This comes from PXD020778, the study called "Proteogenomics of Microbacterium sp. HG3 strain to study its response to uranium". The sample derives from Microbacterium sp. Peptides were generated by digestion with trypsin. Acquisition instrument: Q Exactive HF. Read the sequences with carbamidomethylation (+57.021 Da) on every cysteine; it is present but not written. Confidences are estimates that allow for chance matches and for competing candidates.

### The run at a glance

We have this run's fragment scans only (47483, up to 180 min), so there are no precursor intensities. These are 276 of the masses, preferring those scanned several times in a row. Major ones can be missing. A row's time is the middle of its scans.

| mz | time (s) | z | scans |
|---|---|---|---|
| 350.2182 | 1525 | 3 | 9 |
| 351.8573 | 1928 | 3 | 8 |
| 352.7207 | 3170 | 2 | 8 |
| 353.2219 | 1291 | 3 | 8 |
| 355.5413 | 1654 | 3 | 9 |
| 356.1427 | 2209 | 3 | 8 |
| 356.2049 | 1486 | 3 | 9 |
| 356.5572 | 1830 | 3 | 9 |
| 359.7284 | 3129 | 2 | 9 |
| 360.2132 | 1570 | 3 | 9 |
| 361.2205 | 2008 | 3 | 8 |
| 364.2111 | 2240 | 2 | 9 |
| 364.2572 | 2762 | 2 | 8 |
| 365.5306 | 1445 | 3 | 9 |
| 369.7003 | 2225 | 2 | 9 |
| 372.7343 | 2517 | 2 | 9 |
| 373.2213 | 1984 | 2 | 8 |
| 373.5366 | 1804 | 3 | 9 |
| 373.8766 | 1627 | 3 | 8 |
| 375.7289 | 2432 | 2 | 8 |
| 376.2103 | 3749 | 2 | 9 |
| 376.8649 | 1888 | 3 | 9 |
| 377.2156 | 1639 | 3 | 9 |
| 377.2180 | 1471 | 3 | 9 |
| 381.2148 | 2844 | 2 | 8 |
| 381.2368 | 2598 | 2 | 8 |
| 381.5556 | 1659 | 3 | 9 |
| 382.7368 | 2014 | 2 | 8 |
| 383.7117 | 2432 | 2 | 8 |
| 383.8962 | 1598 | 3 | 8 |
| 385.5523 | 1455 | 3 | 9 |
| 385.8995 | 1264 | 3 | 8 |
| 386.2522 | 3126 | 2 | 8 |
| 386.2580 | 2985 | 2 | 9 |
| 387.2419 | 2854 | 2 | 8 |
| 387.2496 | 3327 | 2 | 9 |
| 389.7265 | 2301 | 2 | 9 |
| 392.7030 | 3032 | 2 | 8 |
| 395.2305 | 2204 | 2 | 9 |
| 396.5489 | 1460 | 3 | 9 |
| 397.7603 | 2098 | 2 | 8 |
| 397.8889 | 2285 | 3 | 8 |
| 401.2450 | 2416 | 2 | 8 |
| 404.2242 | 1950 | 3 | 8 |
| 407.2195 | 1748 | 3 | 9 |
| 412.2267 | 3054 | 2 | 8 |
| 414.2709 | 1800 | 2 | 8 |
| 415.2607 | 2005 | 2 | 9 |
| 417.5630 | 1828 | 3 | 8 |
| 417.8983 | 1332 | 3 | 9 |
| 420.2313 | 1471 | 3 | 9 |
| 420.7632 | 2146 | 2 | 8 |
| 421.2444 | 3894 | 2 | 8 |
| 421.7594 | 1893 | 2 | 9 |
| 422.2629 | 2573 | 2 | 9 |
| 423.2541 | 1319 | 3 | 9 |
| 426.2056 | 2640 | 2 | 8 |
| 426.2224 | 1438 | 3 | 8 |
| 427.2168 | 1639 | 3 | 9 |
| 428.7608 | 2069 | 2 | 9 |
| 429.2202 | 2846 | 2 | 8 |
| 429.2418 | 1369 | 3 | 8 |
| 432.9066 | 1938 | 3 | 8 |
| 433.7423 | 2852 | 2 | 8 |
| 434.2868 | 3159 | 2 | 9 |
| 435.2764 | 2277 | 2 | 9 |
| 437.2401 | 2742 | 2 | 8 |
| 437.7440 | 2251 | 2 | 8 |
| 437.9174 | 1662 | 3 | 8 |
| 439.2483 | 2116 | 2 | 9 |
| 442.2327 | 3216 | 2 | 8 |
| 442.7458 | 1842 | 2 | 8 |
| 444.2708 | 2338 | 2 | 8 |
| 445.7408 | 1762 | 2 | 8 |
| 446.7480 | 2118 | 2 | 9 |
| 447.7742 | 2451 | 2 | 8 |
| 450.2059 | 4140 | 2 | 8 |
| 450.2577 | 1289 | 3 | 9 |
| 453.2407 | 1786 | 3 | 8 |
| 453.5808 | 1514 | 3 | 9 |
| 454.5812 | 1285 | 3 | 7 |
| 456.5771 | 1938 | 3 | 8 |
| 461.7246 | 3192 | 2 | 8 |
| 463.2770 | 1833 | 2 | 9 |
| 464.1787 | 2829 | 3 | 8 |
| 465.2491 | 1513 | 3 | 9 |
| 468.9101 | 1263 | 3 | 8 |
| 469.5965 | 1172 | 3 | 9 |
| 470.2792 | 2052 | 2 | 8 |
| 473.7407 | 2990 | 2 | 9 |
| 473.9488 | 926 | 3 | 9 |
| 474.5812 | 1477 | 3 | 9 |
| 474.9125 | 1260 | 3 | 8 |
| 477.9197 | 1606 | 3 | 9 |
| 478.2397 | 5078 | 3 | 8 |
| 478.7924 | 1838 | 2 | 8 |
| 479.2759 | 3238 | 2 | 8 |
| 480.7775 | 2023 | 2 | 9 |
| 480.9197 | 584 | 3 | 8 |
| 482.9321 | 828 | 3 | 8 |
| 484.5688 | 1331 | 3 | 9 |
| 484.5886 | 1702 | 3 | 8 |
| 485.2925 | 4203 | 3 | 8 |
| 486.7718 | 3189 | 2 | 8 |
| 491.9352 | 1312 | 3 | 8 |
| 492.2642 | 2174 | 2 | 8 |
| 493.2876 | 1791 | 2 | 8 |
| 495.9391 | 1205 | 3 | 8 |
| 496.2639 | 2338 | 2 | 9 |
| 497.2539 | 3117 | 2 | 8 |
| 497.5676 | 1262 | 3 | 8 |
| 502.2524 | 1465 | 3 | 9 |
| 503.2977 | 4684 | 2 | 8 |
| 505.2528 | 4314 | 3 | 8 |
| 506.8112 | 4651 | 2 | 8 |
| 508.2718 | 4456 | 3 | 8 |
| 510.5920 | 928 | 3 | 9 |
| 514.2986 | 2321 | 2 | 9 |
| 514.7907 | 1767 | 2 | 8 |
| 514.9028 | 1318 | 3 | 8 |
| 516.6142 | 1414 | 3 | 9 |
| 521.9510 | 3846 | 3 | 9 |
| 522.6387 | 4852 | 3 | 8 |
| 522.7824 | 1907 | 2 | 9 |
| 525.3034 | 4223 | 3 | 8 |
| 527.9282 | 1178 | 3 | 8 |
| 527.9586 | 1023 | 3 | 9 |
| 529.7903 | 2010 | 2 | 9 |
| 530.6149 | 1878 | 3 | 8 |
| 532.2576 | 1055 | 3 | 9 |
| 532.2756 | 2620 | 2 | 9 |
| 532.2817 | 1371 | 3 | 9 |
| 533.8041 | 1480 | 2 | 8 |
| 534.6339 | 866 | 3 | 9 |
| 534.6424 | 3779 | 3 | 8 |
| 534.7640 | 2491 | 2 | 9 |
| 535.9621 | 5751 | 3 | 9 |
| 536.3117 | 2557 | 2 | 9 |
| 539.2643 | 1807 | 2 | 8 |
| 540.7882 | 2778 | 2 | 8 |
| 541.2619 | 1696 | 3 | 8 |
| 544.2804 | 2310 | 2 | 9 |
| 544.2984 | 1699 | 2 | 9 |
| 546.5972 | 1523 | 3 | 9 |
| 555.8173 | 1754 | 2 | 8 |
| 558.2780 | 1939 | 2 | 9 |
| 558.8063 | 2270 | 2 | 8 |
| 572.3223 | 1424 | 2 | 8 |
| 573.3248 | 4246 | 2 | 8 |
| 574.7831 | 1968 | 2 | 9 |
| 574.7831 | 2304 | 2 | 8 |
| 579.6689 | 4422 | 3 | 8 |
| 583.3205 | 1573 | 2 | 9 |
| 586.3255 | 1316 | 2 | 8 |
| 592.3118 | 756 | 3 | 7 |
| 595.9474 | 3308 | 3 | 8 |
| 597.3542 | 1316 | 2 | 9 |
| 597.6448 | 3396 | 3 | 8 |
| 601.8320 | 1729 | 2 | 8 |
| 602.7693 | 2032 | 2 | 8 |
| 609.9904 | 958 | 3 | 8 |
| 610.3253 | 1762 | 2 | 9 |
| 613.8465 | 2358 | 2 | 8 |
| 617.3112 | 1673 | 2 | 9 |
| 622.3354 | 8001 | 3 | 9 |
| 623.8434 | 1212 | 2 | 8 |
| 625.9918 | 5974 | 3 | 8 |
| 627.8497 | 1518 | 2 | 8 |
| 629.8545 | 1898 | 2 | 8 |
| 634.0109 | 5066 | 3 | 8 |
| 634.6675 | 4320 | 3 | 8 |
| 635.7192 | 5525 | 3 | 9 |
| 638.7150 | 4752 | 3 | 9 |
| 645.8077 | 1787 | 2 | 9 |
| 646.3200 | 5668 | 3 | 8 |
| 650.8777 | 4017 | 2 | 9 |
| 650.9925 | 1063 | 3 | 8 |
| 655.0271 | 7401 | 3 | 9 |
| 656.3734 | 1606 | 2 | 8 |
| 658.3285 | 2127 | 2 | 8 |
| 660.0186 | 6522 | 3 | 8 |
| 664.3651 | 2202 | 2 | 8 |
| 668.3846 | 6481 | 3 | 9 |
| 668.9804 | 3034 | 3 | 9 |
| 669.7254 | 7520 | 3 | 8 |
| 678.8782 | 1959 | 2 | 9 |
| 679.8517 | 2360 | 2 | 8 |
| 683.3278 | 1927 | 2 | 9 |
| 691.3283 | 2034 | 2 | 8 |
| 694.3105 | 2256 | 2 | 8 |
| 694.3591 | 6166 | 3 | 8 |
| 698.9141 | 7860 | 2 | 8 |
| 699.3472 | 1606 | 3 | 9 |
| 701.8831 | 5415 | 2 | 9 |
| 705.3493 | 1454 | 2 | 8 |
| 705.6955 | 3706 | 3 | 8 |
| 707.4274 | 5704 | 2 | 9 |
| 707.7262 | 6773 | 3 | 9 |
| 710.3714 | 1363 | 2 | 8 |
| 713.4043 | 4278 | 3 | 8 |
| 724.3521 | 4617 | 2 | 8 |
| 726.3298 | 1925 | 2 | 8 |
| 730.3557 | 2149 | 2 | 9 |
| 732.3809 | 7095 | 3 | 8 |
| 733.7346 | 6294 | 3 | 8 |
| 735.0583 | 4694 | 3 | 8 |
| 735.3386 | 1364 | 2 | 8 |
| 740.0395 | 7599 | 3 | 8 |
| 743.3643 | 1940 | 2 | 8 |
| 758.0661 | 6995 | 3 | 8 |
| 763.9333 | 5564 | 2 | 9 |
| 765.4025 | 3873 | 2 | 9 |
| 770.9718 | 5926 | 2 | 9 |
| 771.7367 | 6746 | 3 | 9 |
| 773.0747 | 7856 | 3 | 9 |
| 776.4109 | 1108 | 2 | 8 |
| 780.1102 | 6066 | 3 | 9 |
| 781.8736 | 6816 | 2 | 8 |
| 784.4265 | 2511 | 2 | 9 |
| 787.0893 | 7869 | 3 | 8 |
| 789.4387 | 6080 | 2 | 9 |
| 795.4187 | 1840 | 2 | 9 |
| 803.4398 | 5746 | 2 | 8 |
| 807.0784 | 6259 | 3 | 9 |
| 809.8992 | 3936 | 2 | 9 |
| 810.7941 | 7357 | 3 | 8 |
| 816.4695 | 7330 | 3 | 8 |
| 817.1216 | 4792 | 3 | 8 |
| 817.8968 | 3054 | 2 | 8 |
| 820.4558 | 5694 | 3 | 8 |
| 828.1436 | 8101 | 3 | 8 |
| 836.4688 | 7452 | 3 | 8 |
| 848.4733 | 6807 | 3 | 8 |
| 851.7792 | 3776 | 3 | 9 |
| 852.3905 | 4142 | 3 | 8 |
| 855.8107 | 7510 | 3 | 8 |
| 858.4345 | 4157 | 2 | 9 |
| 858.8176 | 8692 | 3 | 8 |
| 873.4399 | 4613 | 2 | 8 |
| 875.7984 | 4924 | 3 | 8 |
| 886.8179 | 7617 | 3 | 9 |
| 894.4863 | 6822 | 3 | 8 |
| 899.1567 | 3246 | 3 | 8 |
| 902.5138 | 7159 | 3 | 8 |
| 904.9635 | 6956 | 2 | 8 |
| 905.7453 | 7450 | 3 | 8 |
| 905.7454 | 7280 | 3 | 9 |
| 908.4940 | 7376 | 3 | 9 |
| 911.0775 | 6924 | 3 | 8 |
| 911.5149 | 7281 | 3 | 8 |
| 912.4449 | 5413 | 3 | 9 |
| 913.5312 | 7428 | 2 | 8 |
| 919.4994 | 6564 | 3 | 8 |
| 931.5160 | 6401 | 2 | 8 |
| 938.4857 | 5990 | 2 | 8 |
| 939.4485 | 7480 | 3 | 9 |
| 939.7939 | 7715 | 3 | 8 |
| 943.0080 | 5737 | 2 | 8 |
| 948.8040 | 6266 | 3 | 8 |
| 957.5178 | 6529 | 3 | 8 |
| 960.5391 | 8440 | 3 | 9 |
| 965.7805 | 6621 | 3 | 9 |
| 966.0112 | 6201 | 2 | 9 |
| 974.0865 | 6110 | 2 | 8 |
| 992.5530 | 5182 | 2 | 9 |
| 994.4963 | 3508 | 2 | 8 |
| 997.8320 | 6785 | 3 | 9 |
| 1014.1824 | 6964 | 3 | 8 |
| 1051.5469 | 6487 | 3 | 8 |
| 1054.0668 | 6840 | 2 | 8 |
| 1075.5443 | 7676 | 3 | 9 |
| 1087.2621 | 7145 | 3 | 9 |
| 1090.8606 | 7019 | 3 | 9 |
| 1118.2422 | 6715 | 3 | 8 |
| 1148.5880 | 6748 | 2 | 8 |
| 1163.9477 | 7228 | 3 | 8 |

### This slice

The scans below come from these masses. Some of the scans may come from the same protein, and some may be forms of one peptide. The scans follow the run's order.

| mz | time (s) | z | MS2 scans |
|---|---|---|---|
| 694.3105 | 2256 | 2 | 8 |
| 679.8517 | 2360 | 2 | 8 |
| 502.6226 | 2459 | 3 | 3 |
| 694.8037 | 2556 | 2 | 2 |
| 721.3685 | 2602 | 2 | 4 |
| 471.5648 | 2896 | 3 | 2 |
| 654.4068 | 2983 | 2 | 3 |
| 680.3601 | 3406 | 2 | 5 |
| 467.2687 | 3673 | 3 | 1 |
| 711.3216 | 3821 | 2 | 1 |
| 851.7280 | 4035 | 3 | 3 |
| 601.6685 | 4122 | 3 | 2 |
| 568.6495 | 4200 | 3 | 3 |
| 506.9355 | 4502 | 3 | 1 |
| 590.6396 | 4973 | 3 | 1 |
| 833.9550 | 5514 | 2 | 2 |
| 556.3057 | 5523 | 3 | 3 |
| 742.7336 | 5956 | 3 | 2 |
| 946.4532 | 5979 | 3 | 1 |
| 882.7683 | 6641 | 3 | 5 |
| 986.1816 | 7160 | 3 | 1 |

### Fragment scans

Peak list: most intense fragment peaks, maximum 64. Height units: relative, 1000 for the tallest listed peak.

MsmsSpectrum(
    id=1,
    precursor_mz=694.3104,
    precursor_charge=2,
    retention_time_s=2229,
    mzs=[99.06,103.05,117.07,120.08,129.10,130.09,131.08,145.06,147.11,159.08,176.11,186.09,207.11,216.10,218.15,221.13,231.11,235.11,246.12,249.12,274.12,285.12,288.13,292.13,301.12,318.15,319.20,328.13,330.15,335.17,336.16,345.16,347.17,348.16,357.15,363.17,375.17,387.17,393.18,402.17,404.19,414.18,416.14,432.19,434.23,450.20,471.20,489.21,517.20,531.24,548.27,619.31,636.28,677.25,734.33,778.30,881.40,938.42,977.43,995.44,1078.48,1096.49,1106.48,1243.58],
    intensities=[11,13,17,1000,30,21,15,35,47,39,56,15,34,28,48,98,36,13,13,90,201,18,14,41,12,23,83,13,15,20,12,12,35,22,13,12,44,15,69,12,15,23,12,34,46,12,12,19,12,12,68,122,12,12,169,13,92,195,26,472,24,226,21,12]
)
Call: GSFTGGFDANDTAK (0.99)
Source protein: BMP family ABC transporter substrate-binding protein (NMQ05_06230, A0ACD4B9L2, Microbacterium maritypicum)
Peak assignments: 147.11 (y1); 218.15 (y2); 319.20 (y3); 434.23 (y4); 548.27 (y5); 619.31 (y6); 734.33 (y7); 881.40 (y8); 938.42 (y9); 995.44 (y10); 1096.49 (y11); 145.06 (b2); 292.13 (b3); 393.18 (b4); 450.20 (b5); 129.10 (y1-H2O); 130.09 (y1-NH3); 531.24 (y5-NH3); 977.43 (y10-H2O); 1078.48 (y11-H2O); 274.12 (b3-H2O); 375.17 (b4-H2O); 432.19 (b5-H2O); 489.21 (b6-H2O); 636.28 (b7-H2O); 117.07 (a2); 131.08 (TG-CO internal); 159.08 (TG internal); 207.11 (SF-CO internal); 216.10 (TGG internal); 221.13 (FT-CO internal); 231.11 (FT-H2O internal); 235.11 (SF internal); 249.12 (FT internal); 301.12 (DAN internal); 318.15 (SFT-H2O internal); 336.16 (SFT internal); 363.17 (FTGG internal); 416.14 (DAND internal); 120.08 (imm(F))

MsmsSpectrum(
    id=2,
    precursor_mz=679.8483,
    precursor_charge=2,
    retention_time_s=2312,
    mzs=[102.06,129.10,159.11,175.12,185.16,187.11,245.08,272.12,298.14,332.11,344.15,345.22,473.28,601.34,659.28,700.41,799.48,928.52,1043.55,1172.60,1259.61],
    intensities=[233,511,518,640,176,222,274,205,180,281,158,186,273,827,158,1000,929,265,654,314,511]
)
Call: VSEDEVVQQAVR (0.99)
Peak assignments: 175.12 (y1); 345.22 (y3); 473.28 (y4); 601.34 (y5); 700.41 (y6); 799.48 (y7); 928.52 (y8); 1043.55 (y9); 1172.60 (y10); 187.11 (b2); 659.28 (b6); 298.14 (b3-H2O); 159.11 (a2); 245.08 (ED internal); 332.11 (SED internal); 102.06 (imm(E))

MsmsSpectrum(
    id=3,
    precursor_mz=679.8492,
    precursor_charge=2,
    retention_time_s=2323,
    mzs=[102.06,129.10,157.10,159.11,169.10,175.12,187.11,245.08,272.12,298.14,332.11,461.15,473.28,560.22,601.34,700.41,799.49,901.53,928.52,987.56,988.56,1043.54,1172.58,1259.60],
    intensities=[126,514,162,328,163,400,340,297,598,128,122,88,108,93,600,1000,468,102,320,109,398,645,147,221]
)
The same precursor as scan 2 and at about the same time. Recurring here: scan 2's y1, y4, y5, y6, y7, y8, y9 and y10.
Call: VSEDEVVQQAVR (0.99)
Peak assignments: 175.12 (y1); 473.28 (y4); 601.34 (y5); 700.41 (y6); 799.49 (y7); 928.52 (y8); 1043.54 (y9); 1172.58 (y10); 187.11 (b2); 560.22 (b5); 169.10 (b2-H2O); 298.14 (b3-H2O); 159.11 (a2); 245.08 (ED internal); 332.11 (SED internal); 102.06 (imm(E))

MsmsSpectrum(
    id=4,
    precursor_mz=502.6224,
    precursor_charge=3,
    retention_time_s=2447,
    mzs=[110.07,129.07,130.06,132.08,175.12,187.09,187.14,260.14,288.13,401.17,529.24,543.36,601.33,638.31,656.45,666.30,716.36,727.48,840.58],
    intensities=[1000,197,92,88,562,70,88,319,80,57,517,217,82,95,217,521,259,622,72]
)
Call: RDEQHIALGVLVR (0.99)
Peak assignments: 175.12 (y1); 543.36 (y5); 656.45 (y6); 727.48 (y7); 840.58 (y8); 401.17 (b3); 529.24 (b4); 666.30 (b5); 110.07 (imm(H))

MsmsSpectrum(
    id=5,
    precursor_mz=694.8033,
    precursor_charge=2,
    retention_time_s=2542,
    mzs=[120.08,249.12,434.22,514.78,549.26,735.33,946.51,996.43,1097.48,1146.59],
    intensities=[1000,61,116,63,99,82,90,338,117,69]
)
Compared with scan 1, this peptide measures about 0.99 Da heavier. The peaks in common include that scan's y4. Shifted by that mass: that scan's y5 to 549.26, y7 to 735.33, y10 to 996.43, y11 to 1097.48.
Call: GSFTGGFDAN(deam)DTAK (0.90)
Source protein: BMP family ABC transporter substrate-binding protein (NMQ05_06230, A0ACD4B9L2, Microbacterium maritypicum)
Peak assignments: 434.22 (y4); 549.26 (y5); 735.33 (y7); 996.43 (y10); 1097.48 (y11); 249.12 (FT internal); 120.08 (imm(F))

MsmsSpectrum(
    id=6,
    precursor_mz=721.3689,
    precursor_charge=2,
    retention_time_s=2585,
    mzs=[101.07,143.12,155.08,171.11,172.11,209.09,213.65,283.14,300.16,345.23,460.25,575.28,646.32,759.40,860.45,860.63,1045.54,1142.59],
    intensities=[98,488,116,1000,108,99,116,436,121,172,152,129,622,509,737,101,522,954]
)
Call: VAEPGQTLADDVAR (0.99)
Peak assignments: 345.23 (y3); 460.25 (y4); 575.28 (y5); 646.32 (y6); 759.40 (y7); 860.45 (y8); 1045.54 (y10); 1142.59 (y11); 171.11 (b2); 300.16 (b3); 143.12 (a2); 155.08 (PG internal); 283.14 (PGQ internal); 101.07 (imm(Q))

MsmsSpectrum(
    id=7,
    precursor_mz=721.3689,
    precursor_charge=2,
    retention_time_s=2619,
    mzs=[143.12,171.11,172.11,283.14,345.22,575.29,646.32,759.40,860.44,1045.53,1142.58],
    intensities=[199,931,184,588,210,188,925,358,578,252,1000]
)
Same precursor as scan 6. Recurring here: scan 6's b2, y3, y6, y7, y10 and y11.
Call: VAEPGQTLADDVAR (0.99)
Peak assignments: 345.22 (y3); 646.32 (y6); 759.40 (y7); 1045.53 (y10); 1142.58 (y11); 171.11 (b2); 143.12 (a2); 283.14 (PGQ internal)

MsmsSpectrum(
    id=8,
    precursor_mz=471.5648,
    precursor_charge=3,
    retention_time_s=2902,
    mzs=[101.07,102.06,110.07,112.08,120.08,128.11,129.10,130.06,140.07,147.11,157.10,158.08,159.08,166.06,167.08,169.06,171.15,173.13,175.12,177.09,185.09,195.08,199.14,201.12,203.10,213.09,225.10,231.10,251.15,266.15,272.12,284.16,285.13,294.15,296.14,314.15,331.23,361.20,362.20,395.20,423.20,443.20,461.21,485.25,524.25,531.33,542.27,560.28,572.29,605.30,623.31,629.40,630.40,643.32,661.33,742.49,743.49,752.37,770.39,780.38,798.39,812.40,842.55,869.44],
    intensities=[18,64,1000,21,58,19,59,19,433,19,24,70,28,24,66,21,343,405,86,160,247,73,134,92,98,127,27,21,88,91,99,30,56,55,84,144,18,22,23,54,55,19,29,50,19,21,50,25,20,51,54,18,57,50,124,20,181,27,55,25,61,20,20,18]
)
Call: ETVGDLHTVFHSA (0.99)
Peak assignments: 177.09 (y2); 314.15 (y3); 461.21 (y4); 560.28 (y5); 661.33 (y6); 798.39 (y7); 542.27 (y10^2+); 231.10 (b2); 752.37 (b7); 159.08 (y2-H2O); 296.14 (y3-H2O); 443.20 (y4-H2O); 643.32 (y6-H2O); 780.38 (y7-H2O); 213.09 (b2-H2O); 102.06 (a1); 203.10 (a2); 272.12 (VGD internal); 423.20 (GDLH internal); 485.25 (HTVF internal); 110.07 (imm(H)); 120.08 (imm(F))

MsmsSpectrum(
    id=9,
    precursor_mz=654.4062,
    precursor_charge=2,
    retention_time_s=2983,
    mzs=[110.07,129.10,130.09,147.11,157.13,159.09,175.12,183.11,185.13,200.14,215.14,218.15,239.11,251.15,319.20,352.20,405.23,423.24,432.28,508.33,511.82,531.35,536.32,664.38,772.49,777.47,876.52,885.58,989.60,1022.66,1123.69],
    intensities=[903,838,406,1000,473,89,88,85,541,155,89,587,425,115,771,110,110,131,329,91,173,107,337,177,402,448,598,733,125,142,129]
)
Call: ALTHLQLVITAK (0.99)
Source protein: ATP-dependent DNA ligase (NMQ05_15125, A0ACD4B400, Microbacterium maritypicum)
Peak assignments: 147.11 (y1); 218.15 (y2); 319.20 (y3); 432.28 (y4); 531.35 (y5); 772.49 (y7); 885.58 (y8); 511.82 (y9^2+); 1123.69 (y10); 185.13 (b2); 423.24 (b4); 536.32 (b5); 664.38 (b6); 777.47 (b7); 876.52 (b8); 989.60 (b9); 129.10 (y1-H2O); 130.09 (y1-NH3); 200.14 (y2-H2O); 405.23 (b4-H2O); 157.13 (a2); 239.11 (TH internal); 251.15 (HL internal); 352.20 (LTH internal); 110.07 (imm(H))

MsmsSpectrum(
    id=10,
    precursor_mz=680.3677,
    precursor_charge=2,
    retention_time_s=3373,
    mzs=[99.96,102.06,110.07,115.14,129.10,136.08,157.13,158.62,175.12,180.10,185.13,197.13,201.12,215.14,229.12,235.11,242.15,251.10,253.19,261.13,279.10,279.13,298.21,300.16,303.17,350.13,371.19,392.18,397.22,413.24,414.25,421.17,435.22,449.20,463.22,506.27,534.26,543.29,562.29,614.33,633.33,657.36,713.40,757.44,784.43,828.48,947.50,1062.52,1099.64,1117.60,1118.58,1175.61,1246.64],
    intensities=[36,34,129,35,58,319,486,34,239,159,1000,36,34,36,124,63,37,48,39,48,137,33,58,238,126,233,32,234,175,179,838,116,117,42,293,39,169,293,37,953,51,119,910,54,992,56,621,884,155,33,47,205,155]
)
Call: IAIDYAVAEPAAR (0.99)
Source protein: Sugar phosphate nucleotidyltransferase (NMQ05_06225, A0ACD4B9V6, Microbacterium maritypicum)
Peak assignments: 175.12 (y1); 414.25 (y4); 543.29 (y5); 614.33 (y6); 713.40 (y7); 784.43 (y8); 947.50 (y9); 1062.52 (y10); 1175.61 (y11); 1246.64 (y12); 185.13 (b2); 298.21 (b3); 413.24 (b4); 397.22 (y4-NH3); 157.13 (a2); 201.12 (ID-CO internal); 229.12 (ID internal); 235.11 (YA internal); 242.15 (AVA internal); 251.10 (DY-CO internal); 279.10 (DY internal); 300.16 (AID internal); 350.13 (DYA internal); 371.19 (AVAE internal); 392.18 (IDY internal); 449.20 (DYAV internal); 463.22 (AIDY internal); 102.06 (imm(E)); 136.08 (imm(Y))

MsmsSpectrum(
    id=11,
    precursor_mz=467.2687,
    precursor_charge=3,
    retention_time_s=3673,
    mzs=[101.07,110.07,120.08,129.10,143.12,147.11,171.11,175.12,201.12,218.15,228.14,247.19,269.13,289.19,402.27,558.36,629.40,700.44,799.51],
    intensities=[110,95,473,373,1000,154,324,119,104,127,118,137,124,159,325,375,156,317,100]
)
Call: GLGSSGAAVAAGVLAAK (0.99)
Source protein: Homoserine kinase (thrB, A0AAJ5V917, Microbacterium maritypicum)
Peak assignments: 147.11 (y1); 218.15 (y2); 289.19 (y3); 402.27 (y4); 558.36 (y6); 629.40 (y7); 700.44 (y8); 799.51 (y9); 171.11 (b2); 228.14 (b3); 129.10 (y1-H2O); 201.12 (y2-NH3); 143.12 (a2)

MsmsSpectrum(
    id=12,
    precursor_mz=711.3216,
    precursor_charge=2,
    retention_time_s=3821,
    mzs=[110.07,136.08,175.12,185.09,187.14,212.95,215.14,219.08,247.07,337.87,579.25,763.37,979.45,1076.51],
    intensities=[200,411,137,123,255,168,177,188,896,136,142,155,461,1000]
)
Call: MDVPSEAIESMGR (0.99)
Source protein: Uncharacterized protein (MLI01_31650, A0A4Y4BCW4, Microbacterium maritypicum)
Peak assignments: 175.12 (y1); 579.25 (y5); 763.37 (y7); 979.45 (y9); 1076.51 (y10); 247.07 (b2); 219.08 (a2); 185.09 (PS internal)

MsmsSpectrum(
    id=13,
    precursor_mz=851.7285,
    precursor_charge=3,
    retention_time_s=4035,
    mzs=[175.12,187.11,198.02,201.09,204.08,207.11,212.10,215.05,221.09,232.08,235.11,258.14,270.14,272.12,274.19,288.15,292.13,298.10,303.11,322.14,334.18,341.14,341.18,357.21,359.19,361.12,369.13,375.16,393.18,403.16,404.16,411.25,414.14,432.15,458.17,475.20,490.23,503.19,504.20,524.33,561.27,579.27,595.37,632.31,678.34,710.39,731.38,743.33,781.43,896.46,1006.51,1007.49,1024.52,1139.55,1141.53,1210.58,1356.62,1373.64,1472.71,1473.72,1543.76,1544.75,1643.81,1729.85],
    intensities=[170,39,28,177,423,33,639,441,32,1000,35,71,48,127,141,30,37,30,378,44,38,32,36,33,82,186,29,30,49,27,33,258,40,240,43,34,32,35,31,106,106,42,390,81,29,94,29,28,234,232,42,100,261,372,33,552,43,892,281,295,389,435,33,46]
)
Call: ACAEAGYTSVAVYADQDADALHVR (0.99)
Peak assignments: 175.12 (y1); 274.19 (y2); 411.25 (y3); 524.33 (y4); 595.37 (y5); 710.39 (y6); 781.43 (y7); 896.46 (y8); 1024.52 (y9); 1139.55 (y10); 1210.58 (y11); 1373.64 (y12); 1472.71 (y13); 1543.76 (y14); 1729.85 (y16); 232.08 (b2); 303.11 (b3); 432.15 (b4); 503.19 (b5); 1006.51 (y9-H2O); 1007.49 (y9-NH3); 561.27 (y10-H2O^2+); 1356.62 (y12-NH3); 414.14 (b4-H2O); 204.08 (a2); 404.16 (a4); 475.20 (a5); 187.11 (SV internal); 201.09 (AE internal); 207.11 (YA-CO internal); 221.09 (GY internal); 235.11 (YA internal); 258.14 (SVA internal); 270.14 (TSV-H2O internal); 272.12 (AEA internal); 288.15 (TSV internal); 292.13 (AGY internal); 322.14 (GYT internal); 334.18 (AVY internal); 357.21 (SVAV internal); 359.19 (TSVA internal); 361.12 (CAE internal); 393.18 (AGYT internal); 1473.72 (y13 M+1)

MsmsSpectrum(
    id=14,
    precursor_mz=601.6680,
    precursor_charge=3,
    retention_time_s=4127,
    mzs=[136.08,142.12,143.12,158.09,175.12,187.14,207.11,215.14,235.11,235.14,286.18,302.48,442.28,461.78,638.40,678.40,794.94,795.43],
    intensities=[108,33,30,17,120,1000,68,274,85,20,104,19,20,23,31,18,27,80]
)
Call: TIAYVFADAGRPVPGLR (0.90)
Source protein: Homoserine kinase (thrB, A0AAJ5V917, Microbacterium maritypicum)
Peak assignments: 175.12 (y1); 442.28 (y4); 638.40 (y6); 461.78 (y9^2+); 794.94 (y15^2+); 215.14 (b2); 286.18 (b3); 158.09 (y1-NH3); 187.14 (a2); 207.11 (AY-CO internal); 235.11 (AY internal); 136.08 (imm(Y))

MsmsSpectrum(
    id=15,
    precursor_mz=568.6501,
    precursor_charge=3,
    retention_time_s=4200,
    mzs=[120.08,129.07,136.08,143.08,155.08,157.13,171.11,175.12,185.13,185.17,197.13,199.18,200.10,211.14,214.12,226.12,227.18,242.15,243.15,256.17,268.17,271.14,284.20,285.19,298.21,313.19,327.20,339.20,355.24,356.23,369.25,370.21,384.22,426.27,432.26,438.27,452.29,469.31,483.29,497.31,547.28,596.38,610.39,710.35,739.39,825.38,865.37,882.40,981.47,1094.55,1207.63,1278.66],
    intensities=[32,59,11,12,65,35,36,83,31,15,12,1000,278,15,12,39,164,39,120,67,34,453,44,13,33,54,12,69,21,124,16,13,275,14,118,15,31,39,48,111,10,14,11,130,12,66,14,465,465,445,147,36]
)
Call: LIGAAAIIVGDYDKER (0.99)
Peak assignments: 175.12 (y1); 432.26 (y3); 547.28 (y4); 710.35 (y5); 825.38 (y6); 882.40 (y7); 981.47 (y8); 1094.55 (y9); 1207.63 (y10); 1278.66 (y11); 739.39 (y14^2+); 227.18 (b2); 284.20 (b3); 355.24 (b4); 426.27 (b5); 497.31 (b6); 865.37 (y7-NH3); 199.18 (a2); 469.31 (a6); 129.07 (GA internal); 143.08 (AA internal); 157.13 (AI-CO internal); 171.11 (IG internal); 185.13 (AI internal); 200.10 (GAA internal); 214.12 (AAA internal); 242.15 (IGA internal); 256.17 (AAI internal); 271.14 (GAAA internal); 298.21 (AII internal); 313.19 (IGAA internal); 327.20 (AAAI internal); 369.25 (AAII internal); 136.08 (imm(Y))

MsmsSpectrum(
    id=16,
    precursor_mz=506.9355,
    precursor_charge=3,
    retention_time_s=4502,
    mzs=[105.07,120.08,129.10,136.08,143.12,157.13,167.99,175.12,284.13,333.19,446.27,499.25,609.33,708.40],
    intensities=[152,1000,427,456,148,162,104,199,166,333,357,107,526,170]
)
Call: SQPEGAAGIVYALSR (0.90)
Peak assignments: 175.12 (y1); 446.27 (y4); 609.33 (y5); 708.40 (y6); 284.13 (PEG internal); 136.08 (imm(Y))

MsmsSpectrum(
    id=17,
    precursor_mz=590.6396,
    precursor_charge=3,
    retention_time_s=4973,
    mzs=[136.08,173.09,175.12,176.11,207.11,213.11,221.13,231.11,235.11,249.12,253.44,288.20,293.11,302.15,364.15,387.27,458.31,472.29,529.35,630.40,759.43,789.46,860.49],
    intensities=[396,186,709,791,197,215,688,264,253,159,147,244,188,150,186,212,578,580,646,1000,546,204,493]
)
Call: FTAYEVAQTETAAVLR (0.99)
Peak assignments: 175.12 (y1); 288.20 (y2); 387.27 (y3); 458.31 (y4); 529.35 (y5); 630.40 (y6); 759.43 (y7); 860.49 (y8); 249.12 (b2); 231.11 (b2-H2O); 302.15 (b3-H2O); 221.13 (a2); 173.09 (TA internal); 207.11 (AY-CO internal); 235.11 (AY internal); 293.11 (YE internal); 364.15 (AYE internal); 136.08 (imm(Y))

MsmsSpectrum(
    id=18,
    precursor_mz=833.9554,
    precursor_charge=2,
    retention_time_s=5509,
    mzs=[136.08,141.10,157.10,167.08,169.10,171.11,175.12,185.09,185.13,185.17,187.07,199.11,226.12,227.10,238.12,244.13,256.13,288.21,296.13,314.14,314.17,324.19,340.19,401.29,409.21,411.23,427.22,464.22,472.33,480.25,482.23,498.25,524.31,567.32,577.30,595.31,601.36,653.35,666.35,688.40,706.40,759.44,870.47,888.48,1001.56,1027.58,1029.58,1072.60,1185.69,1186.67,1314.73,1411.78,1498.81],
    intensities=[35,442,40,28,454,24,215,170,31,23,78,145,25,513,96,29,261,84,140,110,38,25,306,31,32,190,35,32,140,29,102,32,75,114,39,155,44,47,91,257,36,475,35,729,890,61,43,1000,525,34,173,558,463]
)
Call: APSPELALEASEAIIR (0.50); APSPELAIEASEAIIR (0.50)
Mass alone cannot separate the I and L versions.
Source protein: Bifunctional 4-hydroxy-2-oxoglutarate aldolase/2-dehydro-3-deoxy-phosphogluconate aldolase (F6W70_01425, A0AAD3X324, Microbacterium maritypicum)
Peak assignments for the leading candidate: 175.12 (y1); 288.21 (y2); 401.29 (y3); 472.33 (y4); 601.36 (y5); 688.40 (y6); 759.44 (y7); 888.48 (y8); 1001.56 (y9); 1072.60 (y10); 1185.69 (y11); 1314.73 (y12); 1411.78 (y13); 706.40 (y13^2+); 1498.81 (y14); 169.10 (b2); 256.13 (b3); 482.23 (b5); 595.31 (b6); 666.35 (b7); 870.47 (y8-H2O); 238.12 (b3-H2O); 464.22 (b5-H2O); 577.30 (b6-H2O); 141.10 (a2); 567.32 (a6); 157.10 (PS-CO internal); 167.08 (PS-H2O internal); 185.09 (PS internal); 185.13 (LA internal); 199.11 (PE-CO internal); 227.10 (PE internal); 296.13 (SPE-H2O internal); 314.14 (SPE internal); 314.17 (ELA internal); 340.19 (PEL internal); 427.22 (SPEL internal); 524.31 (PELAL internal); 653.35 (PELALE internal)

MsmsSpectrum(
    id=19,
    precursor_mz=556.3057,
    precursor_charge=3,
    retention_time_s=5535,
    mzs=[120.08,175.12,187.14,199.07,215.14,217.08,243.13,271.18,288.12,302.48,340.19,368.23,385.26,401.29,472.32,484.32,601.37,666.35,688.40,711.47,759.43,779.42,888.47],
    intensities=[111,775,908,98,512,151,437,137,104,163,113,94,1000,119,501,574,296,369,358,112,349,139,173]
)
Call: APSPELALEASEAIIR (0.50); APSPELAIEASEAIIR (0.50)
Mass alone cannot separate the I and L versions.
Source protein: Bifunctional 4-hydroxy-2-oxoglutarate aldolase/2-dehydro-3-deoxy-phosphogluconate aldolase (F6W70_01425, A0AAD3X324, Microbacterium maritypicum)
Peak assignments for the leading candidate: 175.12 (y1); 401.29 (y3); 472.32 (y4); 601.37 (y5); 688.40 (y6); 759.43 (y7); 888.47 (y8); 666.35 (b7); 271.18 (y2-NH3); 199.07 (SE-H2O internal); 215.14 (EL-CO internal); 217.08 (SE internal); 243.13 (EL internal); 288.12 (EAS internal); 340.19 (PEL internal)

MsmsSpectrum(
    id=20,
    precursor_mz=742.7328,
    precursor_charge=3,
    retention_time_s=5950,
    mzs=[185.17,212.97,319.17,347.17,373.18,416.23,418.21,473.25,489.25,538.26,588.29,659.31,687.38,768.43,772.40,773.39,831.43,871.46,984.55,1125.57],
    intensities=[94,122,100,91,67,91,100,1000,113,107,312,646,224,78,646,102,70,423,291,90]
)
Call: AAGFAAVVSGAGPSVLVLADGPGSR (0.99)
Source protein: Homoserine kinase (thrB, A0AAJ5V917, Microbacterium maritypicum)
Peak assignments: 319.17 (y3); 416.23 (y4); 473.25 (y5); 659.31 (y7); 772.40 (y8); 871.46 (y9); 984.55 (y10); 347.17 (b4); 418.21 (b5); 489.25 (b6); 687.38 (b8); 831.43 (b10); 1125.57 (b14-H2O)

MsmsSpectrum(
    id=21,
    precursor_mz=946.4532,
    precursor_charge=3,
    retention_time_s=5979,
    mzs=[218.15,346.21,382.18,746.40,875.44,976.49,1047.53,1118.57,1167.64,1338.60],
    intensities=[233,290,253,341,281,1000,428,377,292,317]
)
Call: VASQEFYDAQQAYFAAATEADTLQAK (0.90)
Peak assignments: 218.15 (y2); 346.21 (y3); 746.40 (y7); 875.44 (y8); 976.49 (y9); 1047.53 (y10); 1118.57 (y11); 1338.60 (b12); 382.18 (AYF internal)

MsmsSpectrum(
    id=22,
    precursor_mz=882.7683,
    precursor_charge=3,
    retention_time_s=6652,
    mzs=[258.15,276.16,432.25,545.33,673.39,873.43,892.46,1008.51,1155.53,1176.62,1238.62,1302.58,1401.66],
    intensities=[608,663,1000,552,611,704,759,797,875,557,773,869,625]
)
Call: VGTFGGMQIPSVAVFM(ox)DGYQLGVEK (0.90)
Source protein: BMP family ABC transporter substrate-binding protein (NMQ05_06230, A0ACD4B9L2, Microbacterium maritypicum)
Peak assignments: 276.16 (y2); 432.25 (y4); 545.33 (y5); 673.39 (y6); 1008.51 (y9); 1155.53 (y10); 1401.66 (y12); 258.15 (b3); 873.43 (b9-H2O)

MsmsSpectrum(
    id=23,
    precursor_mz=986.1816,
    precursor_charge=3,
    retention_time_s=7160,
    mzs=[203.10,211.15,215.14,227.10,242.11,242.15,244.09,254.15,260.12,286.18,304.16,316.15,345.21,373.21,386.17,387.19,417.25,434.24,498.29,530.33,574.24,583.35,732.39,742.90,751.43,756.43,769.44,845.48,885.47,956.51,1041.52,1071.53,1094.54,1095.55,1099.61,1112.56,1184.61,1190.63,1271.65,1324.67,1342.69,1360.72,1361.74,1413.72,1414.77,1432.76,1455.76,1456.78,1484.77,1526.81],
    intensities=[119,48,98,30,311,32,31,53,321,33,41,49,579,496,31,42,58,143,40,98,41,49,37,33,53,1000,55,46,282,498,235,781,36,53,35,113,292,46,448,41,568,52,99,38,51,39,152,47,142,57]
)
Call: not identified

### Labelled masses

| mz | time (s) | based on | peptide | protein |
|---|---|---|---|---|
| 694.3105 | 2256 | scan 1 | GSFTGGFDANDTAK | BMP family ABC transporter substrate-binding protein (A0ACD4B9L2) |
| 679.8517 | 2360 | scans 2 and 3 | VSEDEVVQQAVR | - |
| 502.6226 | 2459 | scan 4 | RDEQHIALGVLVR | - |
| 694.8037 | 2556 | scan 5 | GSFTGGFDAN(deam)DTAK | BMP family ABC transporter substrate-binding protein (A0ACD4B9L2) |
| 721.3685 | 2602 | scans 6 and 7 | VAEPGQTLADDVAR | - |
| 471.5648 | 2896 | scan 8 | ETVGDLHTVFHSA | - |
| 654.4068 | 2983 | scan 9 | ALTHLQLVITAK | ATP-dependent DNA ligase (A0ACD4B400) |
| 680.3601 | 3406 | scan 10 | IAIDYAVAEPAAR | Sugar phosphate nucleotidyltransferase (A0ACD4B9V6) |
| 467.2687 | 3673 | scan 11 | GLGSSGAAVAAGVLAAK | thrB |
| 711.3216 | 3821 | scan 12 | MDVPSEAIESMGR | Uncharacterized protein (A0A4Y4BCW4) |
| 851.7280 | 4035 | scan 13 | ACAEAGYTSVAVYADQDADALHVR | - |
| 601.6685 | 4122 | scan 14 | TIAYVFADAGRPVPGLR | thrB |
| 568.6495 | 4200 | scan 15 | LIGAAAIIVGDYDKER | - |
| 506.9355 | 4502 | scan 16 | SQPEGAAGIVYALSR | - |
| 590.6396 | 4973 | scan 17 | FTAYEVAQTETAAVLR | - |
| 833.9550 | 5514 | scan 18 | APSPELALEASEAIIR (I or L uncertain) | Bifunctional 4-hydroxy-2-oxoglutarate aldolase/2-dehydro-3-deoxy-phosphogluconate aldolase (A0AAD3X324) |
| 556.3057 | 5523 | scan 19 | APSPELALEASEAIIR (I or L uncertain) | Bifunctional 4-hydroxy-2-oxoglutarate aldolase/2-dehydro-3-deoxy-phosphogluconate aldolase (A0AAD3X324) |
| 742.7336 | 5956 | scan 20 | AAGFAAVVSGAGPSVLVLADGPGSR | thrB |
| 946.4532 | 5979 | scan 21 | VASQEFYDAQQAYFAAATEADTLQAK | - |
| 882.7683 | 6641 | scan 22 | VGTFGGMQIPSVAVFM(ox)DGYQLGVEK | BMP family ABC transporter substrate-binding protein (A0ACD4B9L2) |
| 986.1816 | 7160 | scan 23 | unknown | - |

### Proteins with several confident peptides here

- Scans 1, 5 and 22: 2 peptides of BMP family ABC transporter substrate-binding protein (NMQ05_06230, A0ACD4B9L2, Microbacterium maritypicum). These scans cover residues 178-202 and 223-236 of its 373 residues.
- Scans 11, 14 and 20: 3 peptides of Homoserine kinase (thrB, A0AAJ5V917, Microbacterium maritypicum). These scans cover residues 79-95, 107-123 and 259-283 of its 320 residues.